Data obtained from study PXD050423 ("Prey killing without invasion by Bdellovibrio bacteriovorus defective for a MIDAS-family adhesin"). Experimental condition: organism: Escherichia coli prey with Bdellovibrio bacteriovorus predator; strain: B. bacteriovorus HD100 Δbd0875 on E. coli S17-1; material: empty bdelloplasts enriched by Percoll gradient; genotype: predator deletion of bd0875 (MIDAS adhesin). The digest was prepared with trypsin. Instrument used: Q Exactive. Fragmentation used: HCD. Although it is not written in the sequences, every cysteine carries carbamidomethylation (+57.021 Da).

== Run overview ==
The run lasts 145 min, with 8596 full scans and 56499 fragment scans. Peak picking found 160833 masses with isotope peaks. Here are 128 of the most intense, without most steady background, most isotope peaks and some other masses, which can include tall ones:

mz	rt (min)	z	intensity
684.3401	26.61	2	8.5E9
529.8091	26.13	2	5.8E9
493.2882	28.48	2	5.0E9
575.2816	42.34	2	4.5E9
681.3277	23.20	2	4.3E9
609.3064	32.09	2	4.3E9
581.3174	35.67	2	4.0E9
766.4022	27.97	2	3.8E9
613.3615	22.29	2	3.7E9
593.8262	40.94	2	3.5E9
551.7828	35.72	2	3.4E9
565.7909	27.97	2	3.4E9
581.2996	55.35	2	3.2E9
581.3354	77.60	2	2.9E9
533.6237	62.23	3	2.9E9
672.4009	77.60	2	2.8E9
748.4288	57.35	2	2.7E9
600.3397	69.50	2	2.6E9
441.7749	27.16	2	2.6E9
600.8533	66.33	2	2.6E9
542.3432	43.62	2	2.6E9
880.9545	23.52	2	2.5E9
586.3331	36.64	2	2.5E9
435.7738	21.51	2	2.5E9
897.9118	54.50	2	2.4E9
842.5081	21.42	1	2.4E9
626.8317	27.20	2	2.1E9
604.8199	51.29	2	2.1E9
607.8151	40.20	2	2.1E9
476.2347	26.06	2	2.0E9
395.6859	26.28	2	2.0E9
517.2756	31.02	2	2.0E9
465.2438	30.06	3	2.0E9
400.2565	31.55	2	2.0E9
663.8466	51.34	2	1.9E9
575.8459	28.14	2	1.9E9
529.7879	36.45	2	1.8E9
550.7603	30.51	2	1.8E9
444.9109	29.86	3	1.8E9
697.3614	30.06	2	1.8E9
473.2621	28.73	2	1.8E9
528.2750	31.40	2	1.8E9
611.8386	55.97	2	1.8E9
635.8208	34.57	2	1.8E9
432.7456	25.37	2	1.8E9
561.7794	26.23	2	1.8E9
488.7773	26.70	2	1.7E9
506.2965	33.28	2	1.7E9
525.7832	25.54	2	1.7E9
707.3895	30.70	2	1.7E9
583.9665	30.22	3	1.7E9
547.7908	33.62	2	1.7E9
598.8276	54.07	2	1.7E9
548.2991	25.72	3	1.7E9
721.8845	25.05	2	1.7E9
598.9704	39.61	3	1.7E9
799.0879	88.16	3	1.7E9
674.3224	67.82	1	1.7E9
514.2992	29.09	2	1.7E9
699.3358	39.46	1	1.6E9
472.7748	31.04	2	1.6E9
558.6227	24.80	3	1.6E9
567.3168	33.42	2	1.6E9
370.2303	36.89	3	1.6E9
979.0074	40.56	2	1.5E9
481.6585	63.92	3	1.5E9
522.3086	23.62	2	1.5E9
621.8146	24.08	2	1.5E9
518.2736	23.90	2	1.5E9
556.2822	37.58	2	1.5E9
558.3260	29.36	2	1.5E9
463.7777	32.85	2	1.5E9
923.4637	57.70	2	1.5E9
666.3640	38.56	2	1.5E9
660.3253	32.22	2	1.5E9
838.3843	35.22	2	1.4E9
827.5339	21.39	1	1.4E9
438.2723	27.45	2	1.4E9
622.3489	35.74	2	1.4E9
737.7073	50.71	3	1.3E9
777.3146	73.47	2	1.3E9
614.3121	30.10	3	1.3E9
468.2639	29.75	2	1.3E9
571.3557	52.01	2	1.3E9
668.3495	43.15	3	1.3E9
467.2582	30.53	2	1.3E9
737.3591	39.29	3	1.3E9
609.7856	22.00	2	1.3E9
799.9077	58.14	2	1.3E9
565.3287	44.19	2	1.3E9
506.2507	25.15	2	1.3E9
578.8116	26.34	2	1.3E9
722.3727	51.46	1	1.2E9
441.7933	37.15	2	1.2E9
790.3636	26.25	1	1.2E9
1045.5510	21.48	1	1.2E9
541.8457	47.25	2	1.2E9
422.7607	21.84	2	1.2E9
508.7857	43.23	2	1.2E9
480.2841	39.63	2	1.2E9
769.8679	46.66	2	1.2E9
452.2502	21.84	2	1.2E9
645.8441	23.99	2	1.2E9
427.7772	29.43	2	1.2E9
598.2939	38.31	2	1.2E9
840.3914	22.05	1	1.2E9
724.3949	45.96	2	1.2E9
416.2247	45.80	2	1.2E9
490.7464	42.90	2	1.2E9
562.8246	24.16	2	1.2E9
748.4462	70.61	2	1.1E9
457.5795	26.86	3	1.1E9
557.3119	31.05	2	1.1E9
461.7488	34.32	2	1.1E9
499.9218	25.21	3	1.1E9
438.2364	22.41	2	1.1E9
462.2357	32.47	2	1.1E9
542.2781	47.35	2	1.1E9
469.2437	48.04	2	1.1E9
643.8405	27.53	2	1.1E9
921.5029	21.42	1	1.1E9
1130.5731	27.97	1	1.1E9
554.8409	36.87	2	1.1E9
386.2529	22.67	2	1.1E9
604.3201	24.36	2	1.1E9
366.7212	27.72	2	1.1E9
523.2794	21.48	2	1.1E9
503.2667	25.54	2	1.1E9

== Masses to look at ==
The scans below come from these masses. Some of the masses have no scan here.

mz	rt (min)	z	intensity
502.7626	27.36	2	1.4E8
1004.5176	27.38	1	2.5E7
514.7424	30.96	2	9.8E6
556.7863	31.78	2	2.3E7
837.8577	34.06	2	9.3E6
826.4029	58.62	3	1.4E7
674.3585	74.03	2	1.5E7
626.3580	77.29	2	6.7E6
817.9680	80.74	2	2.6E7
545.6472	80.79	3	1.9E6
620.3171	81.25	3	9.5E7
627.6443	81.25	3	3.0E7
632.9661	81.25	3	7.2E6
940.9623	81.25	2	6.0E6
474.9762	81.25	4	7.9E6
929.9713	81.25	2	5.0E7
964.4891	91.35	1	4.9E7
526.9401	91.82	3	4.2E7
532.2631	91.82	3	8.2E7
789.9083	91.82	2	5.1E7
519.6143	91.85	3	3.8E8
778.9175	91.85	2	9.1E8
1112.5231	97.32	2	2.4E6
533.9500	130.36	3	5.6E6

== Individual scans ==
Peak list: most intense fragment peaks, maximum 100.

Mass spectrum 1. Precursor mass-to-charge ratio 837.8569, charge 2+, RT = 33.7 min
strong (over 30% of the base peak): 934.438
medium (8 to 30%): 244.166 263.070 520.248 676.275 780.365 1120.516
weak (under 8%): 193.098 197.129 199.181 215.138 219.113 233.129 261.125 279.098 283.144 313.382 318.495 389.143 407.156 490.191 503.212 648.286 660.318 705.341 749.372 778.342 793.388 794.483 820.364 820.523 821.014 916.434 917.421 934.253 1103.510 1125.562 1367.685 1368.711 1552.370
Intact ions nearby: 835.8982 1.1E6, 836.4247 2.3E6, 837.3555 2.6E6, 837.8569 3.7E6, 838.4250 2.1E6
Putative peptide: AGYDM[Oxidation]WPGPYGSGGSR as its M+1 isotope
Confidence: very likely, 90%
Close rivals: -
Interpreted peaks: {"520.248": "y6", "780.365": "y8", "934.438": "y10", "1120.516": "y11", "407.156": "b4", "820.364": "y9-NH3", "916.434": "y10-H2O", "917.421": "y10-NH3", "389.143": "b4-H2O", "490.191": "b5-CH4SO", "676.275": "b6-CH4SO", "233.129": "int PY-CO", "261.125": "int PY", "263.070": "int DM[Oxidation]", "279.098": "int YD"}

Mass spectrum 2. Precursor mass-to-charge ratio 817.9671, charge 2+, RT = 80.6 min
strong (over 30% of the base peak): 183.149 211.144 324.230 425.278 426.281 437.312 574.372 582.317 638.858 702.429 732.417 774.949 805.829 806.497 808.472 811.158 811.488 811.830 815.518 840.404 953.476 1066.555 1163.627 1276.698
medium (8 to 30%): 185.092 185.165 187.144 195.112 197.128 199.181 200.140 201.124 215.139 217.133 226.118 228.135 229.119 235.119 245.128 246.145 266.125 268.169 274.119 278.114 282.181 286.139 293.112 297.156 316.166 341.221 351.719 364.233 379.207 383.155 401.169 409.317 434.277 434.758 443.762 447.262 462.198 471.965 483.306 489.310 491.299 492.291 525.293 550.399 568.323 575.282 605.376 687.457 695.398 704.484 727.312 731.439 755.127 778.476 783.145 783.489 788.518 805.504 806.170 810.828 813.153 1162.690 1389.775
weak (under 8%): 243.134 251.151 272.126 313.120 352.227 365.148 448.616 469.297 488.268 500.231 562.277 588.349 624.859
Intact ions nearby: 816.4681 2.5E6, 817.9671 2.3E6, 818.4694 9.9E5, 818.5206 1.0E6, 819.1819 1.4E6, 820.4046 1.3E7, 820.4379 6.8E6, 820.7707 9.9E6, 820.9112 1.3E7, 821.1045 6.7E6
Putative peptide: IPLLIHQPSYNLLN
Confidence: near certain, 99%
Close rivals: -
Interpreted peaks: {"246.145": "y2", "211.144": "b2", "324.230": "b3", "437.312": "b4", "550.399": "b5", "687.457": "b6", "815.518": "b7", "1276.698": "b11", "638.858": "b11++", "1389.775": "b12", "695.398": "b12++", "228.135": "y2-H2O", "229.119": "y2-NH3", "341.221": "y3-H2O", "491.299": "b9-H2O++", "183.149": "a2", "409.317": "a4", "364.233": "int LIH", "365.148": "int SYN", "379.207": "int IHQ", "462.198": "int PSYN", "492.291": "int LIHQ", "574.372": "int PLLIH", "575.282": "int PSYNL", "702.429": "int PLLIHQ"}

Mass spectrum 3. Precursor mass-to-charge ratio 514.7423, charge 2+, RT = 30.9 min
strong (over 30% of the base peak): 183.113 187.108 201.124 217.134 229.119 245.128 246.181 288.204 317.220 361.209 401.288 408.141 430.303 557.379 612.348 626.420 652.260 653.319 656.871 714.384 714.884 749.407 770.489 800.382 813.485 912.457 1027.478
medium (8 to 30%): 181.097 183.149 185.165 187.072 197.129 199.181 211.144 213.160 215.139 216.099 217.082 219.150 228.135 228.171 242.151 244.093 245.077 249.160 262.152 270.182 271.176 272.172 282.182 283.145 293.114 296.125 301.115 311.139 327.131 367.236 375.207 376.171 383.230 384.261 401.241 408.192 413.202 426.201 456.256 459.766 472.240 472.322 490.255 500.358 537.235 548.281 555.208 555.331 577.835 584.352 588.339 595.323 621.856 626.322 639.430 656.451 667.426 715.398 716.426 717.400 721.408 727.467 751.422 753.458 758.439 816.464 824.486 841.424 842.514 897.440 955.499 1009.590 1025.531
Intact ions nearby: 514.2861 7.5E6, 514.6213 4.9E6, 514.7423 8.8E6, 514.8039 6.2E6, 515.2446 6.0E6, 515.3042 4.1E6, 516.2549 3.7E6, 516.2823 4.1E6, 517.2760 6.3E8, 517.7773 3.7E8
Putative peptide: MPFYEDVK
Confidence: very likely, 90%
Close rivals: -
Interpreted peaks: {"246.181": "y2", "361.209": "y3", "490.255": "y4", "653.319": "y5", "800.382": "y6", "897.440": "y7", "376.171": "b3", "228.171": "y2-H2O", "472.240": "y4-H2O"}

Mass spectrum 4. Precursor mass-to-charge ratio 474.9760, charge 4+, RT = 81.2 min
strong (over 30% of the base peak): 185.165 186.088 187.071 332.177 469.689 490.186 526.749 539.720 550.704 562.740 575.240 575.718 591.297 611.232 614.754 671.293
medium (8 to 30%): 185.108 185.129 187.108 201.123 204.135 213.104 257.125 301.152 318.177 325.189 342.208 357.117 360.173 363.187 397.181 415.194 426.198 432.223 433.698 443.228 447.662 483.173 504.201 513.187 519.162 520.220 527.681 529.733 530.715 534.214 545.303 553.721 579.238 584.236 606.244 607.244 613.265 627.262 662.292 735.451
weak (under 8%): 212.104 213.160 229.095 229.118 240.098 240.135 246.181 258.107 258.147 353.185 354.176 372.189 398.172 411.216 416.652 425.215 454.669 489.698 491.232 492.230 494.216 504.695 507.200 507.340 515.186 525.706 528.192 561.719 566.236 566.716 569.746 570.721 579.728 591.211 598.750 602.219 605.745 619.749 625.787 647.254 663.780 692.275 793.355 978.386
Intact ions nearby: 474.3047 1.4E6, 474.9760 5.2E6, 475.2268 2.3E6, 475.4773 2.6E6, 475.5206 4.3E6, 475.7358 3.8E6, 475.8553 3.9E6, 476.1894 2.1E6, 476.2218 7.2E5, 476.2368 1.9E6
Putative peptide: SVANAIIAACDEVLNNGK + a calcium ion in place of two protons (+37.947 Da) (site open)
Confidence: very likely, 90%
Close rivals: -
Interpreted peaks: {"204.135": "y2", "318.177": "y3", "432.223": "y4", "545.303": "y5", "579.238": "y10++", "614.754": "y11++", "671.293": "y12++", "187.108": "b2", "258.147": "b3", "372.189": "b4", "443.228": "b5", "301.152": "y3-NH3", "415.194": "y4-NH3", "570.721": "y10-NH3++", "605.745": "y11-H2O++", "606.244": "y11-NH3++", "662.292": "y12-H2O++", "240.135": "b3-H2O", "354.176": "b4-H2O", "425.215": "b5-H2O", "426.198": "b5-NH3"}

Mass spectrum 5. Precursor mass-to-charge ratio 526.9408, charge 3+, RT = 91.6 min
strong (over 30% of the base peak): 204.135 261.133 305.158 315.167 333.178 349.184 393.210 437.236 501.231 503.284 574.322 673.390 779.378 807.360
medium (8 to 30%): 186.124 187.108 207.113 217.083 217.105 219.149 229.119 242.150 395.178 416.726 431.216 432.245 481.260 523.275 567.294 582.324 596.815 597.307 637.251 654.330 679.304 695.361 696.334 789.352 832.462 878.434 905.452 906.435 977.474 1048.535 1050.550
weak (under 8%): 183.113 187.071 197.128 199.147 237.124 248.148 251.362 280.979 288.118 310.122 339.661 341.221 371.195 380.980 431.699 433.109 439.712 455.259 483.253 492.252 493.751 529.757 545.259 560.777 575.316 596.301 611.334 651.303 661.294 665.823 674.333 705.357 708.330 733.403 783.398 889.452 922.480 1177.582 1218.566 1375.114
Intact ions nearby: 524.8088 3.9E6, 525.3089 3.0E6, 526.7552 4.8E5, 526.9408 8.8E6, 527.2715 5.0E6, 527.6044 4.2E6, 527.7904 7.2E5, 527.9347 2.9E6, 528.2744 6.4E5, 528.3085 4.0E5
Putative peptide: unidentified

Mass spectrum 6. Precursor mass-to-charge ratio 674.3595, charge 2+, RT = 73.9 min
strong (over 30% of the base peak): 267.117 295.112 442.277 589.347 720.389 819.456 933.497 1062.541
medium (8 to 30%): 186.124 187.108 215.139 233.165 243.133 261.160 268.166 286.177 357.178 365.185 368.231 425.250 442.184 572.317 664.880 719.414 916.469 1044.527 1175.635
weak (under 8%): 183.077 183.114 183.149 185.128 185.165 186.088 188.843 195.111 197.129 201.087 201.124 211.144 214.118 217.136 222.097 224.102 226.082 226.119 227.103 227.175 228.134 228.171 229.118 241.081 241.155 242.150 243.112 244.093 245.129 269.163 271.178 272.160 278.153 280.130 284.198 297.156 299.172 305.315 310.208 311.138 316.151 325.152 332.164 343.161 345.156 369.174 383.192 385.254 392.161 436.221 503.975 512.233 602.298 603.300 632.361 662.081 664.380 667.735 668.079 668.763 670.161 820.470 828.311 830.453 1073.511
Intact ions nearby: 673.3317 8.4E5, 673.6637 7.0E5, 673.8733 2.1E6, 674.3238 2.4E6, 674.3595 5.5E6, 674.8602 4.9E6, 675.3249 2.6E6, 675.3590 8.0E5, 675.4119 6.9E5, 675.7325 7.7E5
Putative peptide: TALENVMFGPLR
Confidence: near certain, 99%
Close rivals: -
Interpreted peaks: {"385.254": "y3", "442.277": "y4", "589.347": "y5", "720.389": "y6", "819.456": "y7", "933.497": "y8", "1062.541": "y9", "1175.635": "y10", "286.177": "b3", "271.178": "y2-NH3", "368.231": "y3-NH3", "425.250": "y4-NH3", "572.317": "y5-NH3", "916.469": "y8-NH3", "1044.527": "y9-H2O", "268.166": "b3-H2O", "512.233": "b5-NH3", "183.149": "int PL-CO", "185.128": "int AL", "186.124": "int NV-CO", "211.144": "int PL", "214.118": "int NV", "215.139": "int LE-CO", "226.082": "int EN-H2O", "243.133": "int LE", "244.093": "int EN", "325.152": "int ENV-H2O", "343.161": "int ENV", "357.178": "int LEN"}

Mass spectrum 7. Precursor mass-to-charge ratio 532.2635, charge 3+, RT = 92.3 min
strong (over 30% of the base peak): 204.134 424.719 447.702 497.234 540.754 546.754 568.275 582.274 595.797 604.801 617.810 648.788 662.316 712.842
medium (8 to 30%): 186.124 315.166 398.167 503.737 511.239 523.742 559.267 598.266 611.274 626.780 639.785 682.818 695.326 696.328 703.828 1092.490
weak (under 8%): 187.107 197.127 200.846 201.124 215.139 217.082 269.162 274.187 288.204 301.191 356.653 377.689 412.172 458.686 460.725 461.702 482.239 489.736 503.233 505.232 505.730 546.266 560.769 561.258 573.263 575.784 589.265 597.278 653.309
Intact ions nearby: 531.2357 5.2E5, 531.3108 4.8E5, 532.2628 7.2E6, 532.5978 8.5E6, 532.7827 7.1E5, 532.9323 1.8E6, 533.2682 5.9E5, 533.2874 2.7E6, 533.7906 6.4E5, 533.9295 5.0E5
Putative peptide: GLTDAAQQVVAAVEGK, carrying a calcium ion in place of two protons (+37.947 Da) at an undetermined site
Confidence: toss-up, 40%
Close rivals: -
Interpreted peaks: {"204.134": "y2", "662.316": "y13++", "712.842": "y14++", "1092.490": "b11", "186.124": "y2-H2O", "187.107": "y2-NH3", "315.166": "y3-H2O", "653.309": "y13-H2O++", "703.828": "y14-H2O++"}

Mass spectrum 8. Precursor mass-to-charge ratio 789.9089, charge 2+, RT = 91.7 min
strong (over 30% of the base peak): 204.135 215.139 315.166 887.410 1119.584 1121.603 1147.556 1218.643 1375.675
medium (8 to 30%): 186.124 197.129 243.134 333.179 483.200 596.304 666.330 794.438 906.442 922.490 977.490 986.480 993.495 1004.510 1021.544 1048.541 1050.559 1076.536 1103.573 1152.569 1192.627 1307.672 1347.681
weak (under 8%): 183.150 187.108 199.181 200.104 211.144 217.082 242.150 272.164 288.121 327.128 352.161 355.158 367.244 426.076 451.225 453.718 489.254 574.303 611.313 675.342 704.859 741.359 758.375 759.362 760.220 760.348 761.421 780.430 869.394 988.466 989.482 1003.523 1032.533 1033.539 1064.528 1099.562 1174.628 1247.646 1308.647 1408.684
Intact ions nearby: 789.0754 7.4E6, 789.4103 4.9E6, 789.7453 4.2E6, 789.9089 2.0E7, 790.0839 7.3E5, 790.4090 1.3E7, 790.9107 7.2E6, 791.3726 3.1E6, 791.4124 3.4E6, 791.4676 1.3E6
Putative peptide: unassigned

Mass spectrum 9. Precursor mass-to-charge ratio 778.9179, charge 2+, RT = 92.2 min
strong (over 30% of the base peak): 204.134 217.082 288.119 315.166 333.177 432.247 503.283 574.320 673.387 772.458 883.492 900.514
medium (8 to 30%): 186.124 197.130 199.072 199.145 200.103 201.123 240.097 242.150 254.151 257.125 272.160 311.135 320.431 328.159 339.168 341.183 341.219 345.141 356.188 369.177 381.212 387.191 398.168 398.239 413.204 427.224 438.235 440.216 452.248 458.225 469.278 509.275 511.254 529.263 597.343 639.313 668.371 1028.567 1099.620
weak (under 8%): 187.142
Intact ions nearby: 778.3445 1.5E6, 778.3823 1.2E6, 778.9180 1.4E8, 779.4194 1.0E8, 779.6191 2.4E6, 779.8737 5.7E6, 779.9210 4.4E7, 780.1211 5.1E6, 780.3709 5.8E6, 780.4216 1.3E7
Putative peptide: GLTDAAQQVVAAVEGK
Confidence: near certain, 99%
Close rivals: -
Interpreted peaks: {"204.134": "y2", "333.177": "y3", "432.247": "y4", "503.283": "y5", "574.320": "y6", "673.387": "y7", "772.458": "y8", "900.514": "y9", "1028.567": "y10", "1099.620": "y11", "272.160": "b3", "387.191": "b4", "458.225": "b5", "529.263": "b6", "186.124": "y2-H2O", "315.166": "y3-H2O", "883.492": "y9-NH3", "254.151": "b3-H2O", "369.177": "b4-H2O", "440.216": "b5-H2O", "511.254": "b6-H2O", "639.313": "b7-H2O", "199.072": "int TD-H2O", "199.145": "int VV", "200.103": "int AQ", "217.082": "int TD", "242.150": "int VAA", "257.125": "int QQ", "288.119": "int TDA", "341.219": "int VVAA", "398.239": "int QVVA"}

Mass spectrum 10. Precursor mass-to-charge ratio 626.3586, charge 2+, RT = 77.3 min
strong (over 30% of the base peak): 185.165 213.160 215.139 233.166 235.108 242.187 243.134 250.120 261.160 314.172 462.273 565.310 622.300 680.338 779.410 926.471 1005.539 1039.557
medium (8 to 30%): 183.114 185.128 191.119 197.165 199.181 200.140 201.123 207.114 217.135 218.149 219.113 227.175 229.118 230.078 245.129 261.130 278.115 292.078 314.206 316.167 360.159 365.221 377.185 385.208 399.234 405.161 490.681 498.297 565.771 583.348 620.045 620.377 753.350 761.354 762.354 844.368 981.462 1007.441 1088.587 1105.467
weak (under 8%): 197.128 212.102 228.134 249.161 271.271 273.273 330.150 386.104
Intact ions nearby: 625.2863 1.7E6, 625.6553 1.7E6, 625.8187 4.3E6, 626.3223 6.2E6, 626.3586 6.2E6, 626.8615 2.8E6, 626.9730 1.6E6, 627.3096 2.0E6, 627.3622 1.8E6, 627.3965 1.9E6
Putative peptide: VLLFVDNIYR
Confidence: near certain, 99%
Close rivals: -
Interpreted peaks: {"565.310": "y4", "680.338": "y5", "779.410": "y6", "926.471": "y7", "1039.557": "y8", "213.160": "b2", "185.165": "a2"}

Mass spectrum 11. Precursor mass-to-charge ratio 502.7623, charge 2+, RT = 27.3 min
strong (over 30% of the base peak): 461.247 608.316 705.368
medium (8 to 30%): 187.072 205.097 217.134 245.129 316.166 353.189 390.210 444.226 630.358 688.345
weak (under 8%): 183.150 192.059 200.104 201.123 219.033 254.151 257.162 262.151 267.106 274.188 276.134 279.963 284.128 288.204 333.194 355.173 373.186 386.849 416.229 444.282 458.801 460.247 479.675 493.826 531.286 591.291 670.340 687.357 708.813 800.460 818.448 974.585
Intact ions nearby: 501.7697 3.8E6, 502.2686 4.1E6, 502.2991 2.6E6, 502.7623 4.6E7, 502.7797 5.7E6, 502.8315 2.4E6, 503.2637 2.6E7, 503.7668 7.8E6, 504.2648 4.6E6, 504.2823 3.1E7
Putative peptide: ADLPFAQSR
Confidence: near certain, 99%
Close rivals: -
Interpreted peaks: {"262.151": "y2", "390.210": "y3", "461.247": "y4", "608.316": "y5", "705.368": "y6", "353.189": "y6++", "818.448": "y7", "187.072": "b2", "373.186": "y3-NH3", "444.226": "y4-NH3", "591.291": "y5-NH3", "687.357": "y6-H2O", "688.345": "y6-NH3", "200.104": "int AQ", "217.134": "int PF-CO", "245.129": "int PF", "316.166": "int PFA"}

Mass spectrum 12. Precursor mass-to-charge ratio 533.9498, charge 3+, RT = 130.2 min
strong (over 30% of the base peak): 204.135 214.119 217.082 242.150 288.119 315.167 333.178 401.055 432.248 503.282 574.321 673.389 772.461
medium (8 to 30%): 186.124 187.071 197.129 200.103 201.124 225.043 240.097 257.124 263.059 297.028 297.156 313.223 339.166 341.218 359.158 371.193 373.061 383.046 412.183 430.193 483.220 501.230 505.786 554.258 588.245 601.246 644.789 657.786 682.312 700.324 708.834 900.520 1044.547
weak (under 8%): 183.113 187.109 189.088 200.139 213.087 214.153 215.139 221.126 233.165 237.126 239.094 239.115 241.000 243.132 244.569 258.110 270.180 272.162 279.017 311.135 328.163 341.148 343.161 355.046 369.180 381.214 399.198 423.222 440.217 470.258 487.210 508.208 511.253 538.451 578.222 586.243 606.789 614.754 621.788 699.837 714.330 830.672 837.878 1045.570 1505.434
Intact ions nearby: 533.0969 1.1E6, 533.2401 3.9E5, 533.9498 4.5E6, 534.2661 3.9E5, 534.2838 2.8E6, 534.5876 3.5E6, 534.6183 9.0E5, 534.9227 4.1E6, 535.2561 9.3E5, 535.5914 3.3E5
Relative to scan 9, the neutral mass is about 43.01 Da heavier. Recurring here: that scan's y2, y3, y4, y5, y6, y7, y8 and y9. Shifted by that mass: that scan's b3 to 315.167, b4 to 430.193, b5 to 501.230.
Putative peptide: [Carbamyl]-GLTDAAQQVVAAVEGK
Confidence: very likely, 90%
Close rivals: -
Interpreted peaks: {"204.135": "y2", "333.178": "y3", "432.248": "y4", "503.282": "y5", "574.321": "y6", "673.389": "y7", "772.461": "y8", "900.520": "y9", "214.119": "b2", "315.167": "b3", "430.193": "b4", "501.230": "b5", "700.324": "b7", "187.109": "y2-NH3", "505.786": "y10-H2O++", "297.156": "b3-H2O", "412.183": "b4-H2O", "483.220": "b5-H2O", "554.258": "b6-H2O", "682.312": "b7-H2O", "186.124": "a2", "187.071": "int DA", "189.088": "int TD-CO", "197.129": "int LT-H2O", "200.103": "int AQ", "215.139": "int LT", "217.082": "int TD", "242.150": "int VAA", "257.124": "int QQ", "258.110": "int DAA", "270.180": "int VVA", "288.119": "int TDA", "328.163": "int AQQ", "341.218": "int VVAA", "359.158": "int TDAA", "371.193": "int AAVE", "399.198": "int AAQQ"}

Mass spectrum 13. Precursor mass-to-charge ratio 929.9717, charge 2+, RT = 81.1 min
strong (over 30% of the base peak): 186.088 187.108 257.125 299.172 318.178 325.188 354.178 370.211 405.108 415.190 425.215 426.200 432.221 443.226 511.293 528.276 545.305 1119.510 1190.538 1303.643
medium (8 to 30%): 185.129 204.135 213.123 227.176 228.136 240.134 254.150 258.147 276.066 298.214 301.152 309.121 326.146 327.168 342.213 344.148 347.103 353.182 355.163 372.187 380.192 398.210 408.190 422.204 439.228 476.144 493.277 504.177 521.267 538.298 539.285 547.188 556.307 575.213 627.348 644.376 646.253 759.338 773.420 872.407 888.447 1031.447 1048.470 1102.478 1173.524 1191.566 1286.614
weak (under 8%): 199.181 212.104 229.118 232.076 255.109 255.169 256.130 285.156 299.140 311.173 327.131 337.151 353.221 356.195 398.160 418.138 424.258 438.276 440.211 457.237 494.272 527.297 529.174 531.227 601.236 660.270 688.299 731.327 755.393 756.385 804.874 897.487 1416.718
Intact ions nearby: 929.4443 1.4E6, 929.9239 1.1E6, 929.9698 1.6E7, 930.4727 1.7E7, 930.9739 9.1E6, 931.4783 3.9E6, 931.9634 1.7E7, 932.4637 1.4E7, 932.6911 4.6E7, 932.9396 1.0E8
Compared with scan 4, the neutral mass is about 37.95 Da lighter. The peaks in common include scan 4's b2, b3, b4, b5, y2, y3, y4 and y5.
Putative peptide: SVANAIIAACDEVLNNGK
Confidence: near certain, 99%
Close rivals: -
Interpreted peaks: {"204.135": "y2", "318.178": "y3", "432.221": "y4", "545.305": "y5", "644.376": "y6", "773.420": "y7", "888.447": "y8", "1048.470": "y9", "1119.510": "y10", "1190.538": "y11", "1303.643": "y12", "1416.718": "y13", "187.108": "b2", "258.147": "b3", "372.187": "b4", "443.226": "b5", "556.307": "b6", "301.152": "y3-NH3", "415.190": "y4-NH3", "528.276": "y5-NH3", "627.348": "y6-NH3", "756.385": "y7-NH3", "1031.447": "y9-NH3", "1102.478": "y10-NH3", "1173.524": "y11-NH3", "1286.614": "y12-NH3", "240.134": "b3-H2O", "354.178": "b4-H2O", "355.163": "b4-NH3", "425.215": "b5-H2O", "426.200": "b5-NH3", "538.298": "b6-H2O", "539.285": "b6-NH3", "185.129": "int AI", "186.088": "int AN", "199.181": "int II-CO", "227.176": "int II", "228.136": "int LN", "229.118": "int EV", "232.076": "int AC", "257.125": "int ANA", "276.066": "int CD", "285.156": "int VAN", "298.214": "int AII", "299.172": "int NAI", "344.148": "int DEV", "347.103": "int ACD", "356.195": "int VANA", "370.211": "int ANAI", "405.108": "int CDE", "418.138": "int AACD", "476.144": "int ACDE", "504.177": "int CDEV"}

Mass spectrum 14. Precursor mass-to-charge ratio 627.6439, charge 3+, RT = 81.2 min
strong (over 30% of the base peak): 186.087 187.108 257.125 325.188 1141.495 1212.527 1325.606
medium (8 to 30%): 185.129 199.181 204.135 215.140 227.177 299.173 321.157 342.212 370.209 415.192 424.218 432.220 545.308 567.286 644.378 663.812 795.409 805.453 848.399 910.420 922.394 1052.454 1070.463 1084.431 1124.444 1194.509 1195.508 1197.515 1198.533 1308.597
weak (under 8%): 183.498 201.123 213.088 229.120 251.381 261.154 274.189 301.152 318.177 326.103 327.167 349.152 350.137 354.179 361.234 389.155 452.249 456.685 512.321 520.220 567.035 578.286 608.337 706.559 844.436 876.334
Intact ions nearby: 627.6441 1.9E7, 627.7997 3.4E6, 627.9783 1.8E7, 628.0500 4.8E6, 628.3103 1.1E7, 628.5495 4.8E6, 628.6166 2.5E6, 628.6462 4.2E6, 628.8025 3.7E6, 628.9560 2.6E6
Compared with scan 13, the neutral mass is about 21.98 Da heavier. Shared peaks include that scan's b2, y2, y3, y4, y5 and y6. Shifted by that mass: scan 13's y7 to 795.409, y8 to 910.420, y9 to 1070.463, y10 to 1141.495, y11 to 1212.527.
Putative peptide: SVANAIIAACDEVLNNGK plus a sodium ion in place of a proton (+21.982 Da), site not determined
Confidence: very likely, 90%
Close rivals: -
Interpreted peaks: {"204.135": "y2", "318.177": "y3", "432.220": "y4", "545.308": "y5", "644.378": "y6", "795.409": "y7", "910.420": "y8", "1070.463": "y9", "1141.495": "y10", "1212.527": "y11", "1325.606": "y12", "187.108": "b2", "301.152": "y3-NH3", "415.192": "y4-NH3", "1052.454": "y9-H2O", "1124.444": "y10-NH3", "1194.509": "y11-H2O", "1195.508": "y11-NH3", "1308.597": "y12-NH3", "354.179": "b4-H2O", "185.129": "int AI", "186.087": "int AN", "199.181": "int II-CO", "227.177": "int II", "257.125": "int ANA", "299.173": "int NAI", "370.209": "int ANAI"}

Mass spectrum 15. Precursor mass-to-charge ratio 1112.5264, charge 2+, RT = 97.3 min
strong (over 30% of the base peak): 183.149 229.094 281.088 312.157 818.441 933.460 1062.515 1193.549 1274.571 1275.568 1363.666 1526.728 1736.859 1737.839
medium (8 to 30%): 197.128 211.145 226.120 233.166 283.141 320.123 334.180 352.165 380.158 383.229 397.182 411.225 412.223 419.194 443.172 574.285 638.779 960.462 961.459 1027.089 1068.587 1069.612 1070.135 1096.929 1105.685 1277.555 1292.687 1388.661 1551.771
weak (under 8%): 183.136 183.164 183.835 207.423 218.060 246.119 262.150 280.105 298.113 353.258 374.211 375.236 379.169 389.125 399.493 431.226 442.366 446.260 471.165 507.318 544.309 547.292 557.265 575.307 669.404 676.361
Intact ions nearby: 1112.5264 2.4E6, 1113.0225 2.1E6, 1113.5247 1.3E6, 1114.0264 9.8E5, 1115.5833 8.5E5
Putative peptide: GNGCVPIYGLMEDAATAEISR
Confidence: near certain, 99%
Close rivals: -
Interpreted peaks: {"262.150": "y2", "375.236": "y3", "575.307": "y5", "676.361": "y6", "818.441": "y8", "933.460": "y9", "1062.515": "y10", "1193.549": "y11", "1363.666": "y13", "1526.728": "y14", "1736.859": "y16", "229.094": "b3", "389.125": "b4", "471.165": "b5-NH3", "1274.571": "b12-NH3", "183.149": "int PI-CO", "197.128": "int VP", "211.145": "int PI", "218.060": "int GC", "334.180": "int IYG", "374.211": "int PIY", "1275.568": "b12-NH3 isotope"}

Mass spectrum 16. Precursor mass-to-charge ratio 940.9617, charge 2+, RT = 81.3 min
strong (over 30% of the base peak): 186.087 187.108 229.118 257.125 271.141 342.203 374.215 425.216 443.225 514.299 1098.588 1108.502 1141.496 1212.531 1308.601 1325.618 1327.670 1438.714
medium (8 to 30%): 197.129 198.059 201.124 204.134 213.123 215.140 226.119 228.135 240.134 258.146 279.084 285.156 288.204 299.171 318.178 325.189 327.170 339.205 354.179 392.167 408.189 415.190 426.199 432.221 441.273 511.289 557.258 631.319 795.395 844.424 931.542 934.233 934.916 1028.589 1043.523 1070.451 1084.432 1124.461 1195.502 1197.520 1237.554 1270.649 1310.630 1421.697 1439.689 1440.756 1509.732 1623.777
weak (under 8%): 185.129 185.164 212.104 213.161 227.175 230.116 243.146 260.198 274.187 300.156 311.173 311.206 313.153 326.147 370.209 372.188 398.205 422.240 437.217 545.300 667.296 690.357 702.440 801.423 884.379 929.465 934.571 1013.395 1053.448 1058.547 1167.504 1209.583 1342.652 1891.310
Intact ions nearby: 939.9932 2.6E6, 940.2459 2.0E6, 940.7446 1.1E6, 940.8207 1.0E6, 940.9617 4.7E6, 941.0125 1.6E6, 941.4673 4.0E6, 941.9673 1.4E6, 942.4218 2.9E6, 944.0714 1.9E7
Same neutral mass as scan 14, in a different charge state and at about the same time. The peaks in common include that scan's y3, y4, y5, y7, y9, y10, y11 and y12.
Putative peptide: SVANAIIAACDEVLNNGK with a sodium ion in place of a proton (+21.982 Da) (unlocalised)
Confidence: very likely, 90%
Close rivals: -
Interpreted peaks: {"204.134": "y2", "318.178": "y3", "432.221": "y4", "545.300": "y5", "795.395": "y7", "1070.451": "y9", "1141.496": "y10", "1212.531": "y11", "1325.618": "y12", "1438.714": "y13", "1509.732": "y14", "1623.777": "y15", "187.108": "b2", "258.146": "b3", "372.188": "b4", "443.225": "b5", "1237.554": "b12", "415.190": "y4-NH3", "1124.461": "y10-NH3", "1195.502": "y11-NH3", "1308.601": "y12-NH3", "240.134": "b3-H2O", "354.179": "b4-H2O", "425.216": "b5-H2O", "426.199": "b5-NH3", "257.125": "int ANA", "285.156": "int VAN", "299.171": "int NAI", "370.209": "int ANAI"}

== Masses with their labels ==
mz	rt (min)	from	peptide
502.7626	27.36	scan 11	ADLPFAQSR
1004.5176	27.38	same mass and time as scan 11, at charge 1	ADLPFAQSR
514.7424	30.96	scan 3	MPFYEDVK
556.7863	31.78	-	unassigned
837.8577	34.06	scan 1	AGYDM[Oxidation]WPGPYGSGGSR as its M+1 isotope
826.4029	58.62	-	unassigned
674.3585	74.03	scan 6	TALENVMFGPLR
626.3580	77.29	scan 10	VLLFVDNIYR
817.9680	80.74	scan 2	IPLLIHQPSYNLLN
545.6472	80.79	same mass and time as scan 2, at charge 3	IPLLIHQPSYNLLN
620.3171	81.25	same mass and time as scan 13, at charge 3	SVANAIIAACDEVLNNGK
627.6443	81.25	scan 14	SVANAIIAACDEVLNNGK + a sodium ion in place of a proton (+21.982 Da) (site open)
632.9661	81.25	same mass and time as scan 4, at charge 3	SVANAIIAACDEVLNNGK with a calcium ion in place of two protons (+37.947 Da); the site is not settled
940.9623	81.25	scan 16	SVANAIIAACDEVLNNGK and a sodium ion in place of a proton (+21.982 Da), position not fixed by the fragments
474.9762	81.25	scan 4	SVANAIIAACDEVLNNGK and a calcium ion in place of two protons (+37.947 Da), position not fixed by the fragments
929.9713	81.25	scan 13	SVANAIIAACDEVLNNGK
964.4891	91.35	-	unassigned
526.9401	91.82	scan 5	unassigned
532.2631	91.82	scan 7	GLTDAAQQVVAAVEGK with a calcium ion in place of two protons (+37.947 Da); the site is not settled (only a guess)
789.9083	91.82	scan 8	unassigned
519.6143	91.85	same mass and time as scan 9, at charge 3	GLTDAAQQVVAAVEGK
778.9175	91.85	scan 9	GLTDAAQQVVAAVEGK
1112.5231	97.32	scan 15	GNGCVPIYGLMEDAATAEISR
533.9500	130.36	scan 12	[Carbamyl]-GLTDAAQQVVAAVEGK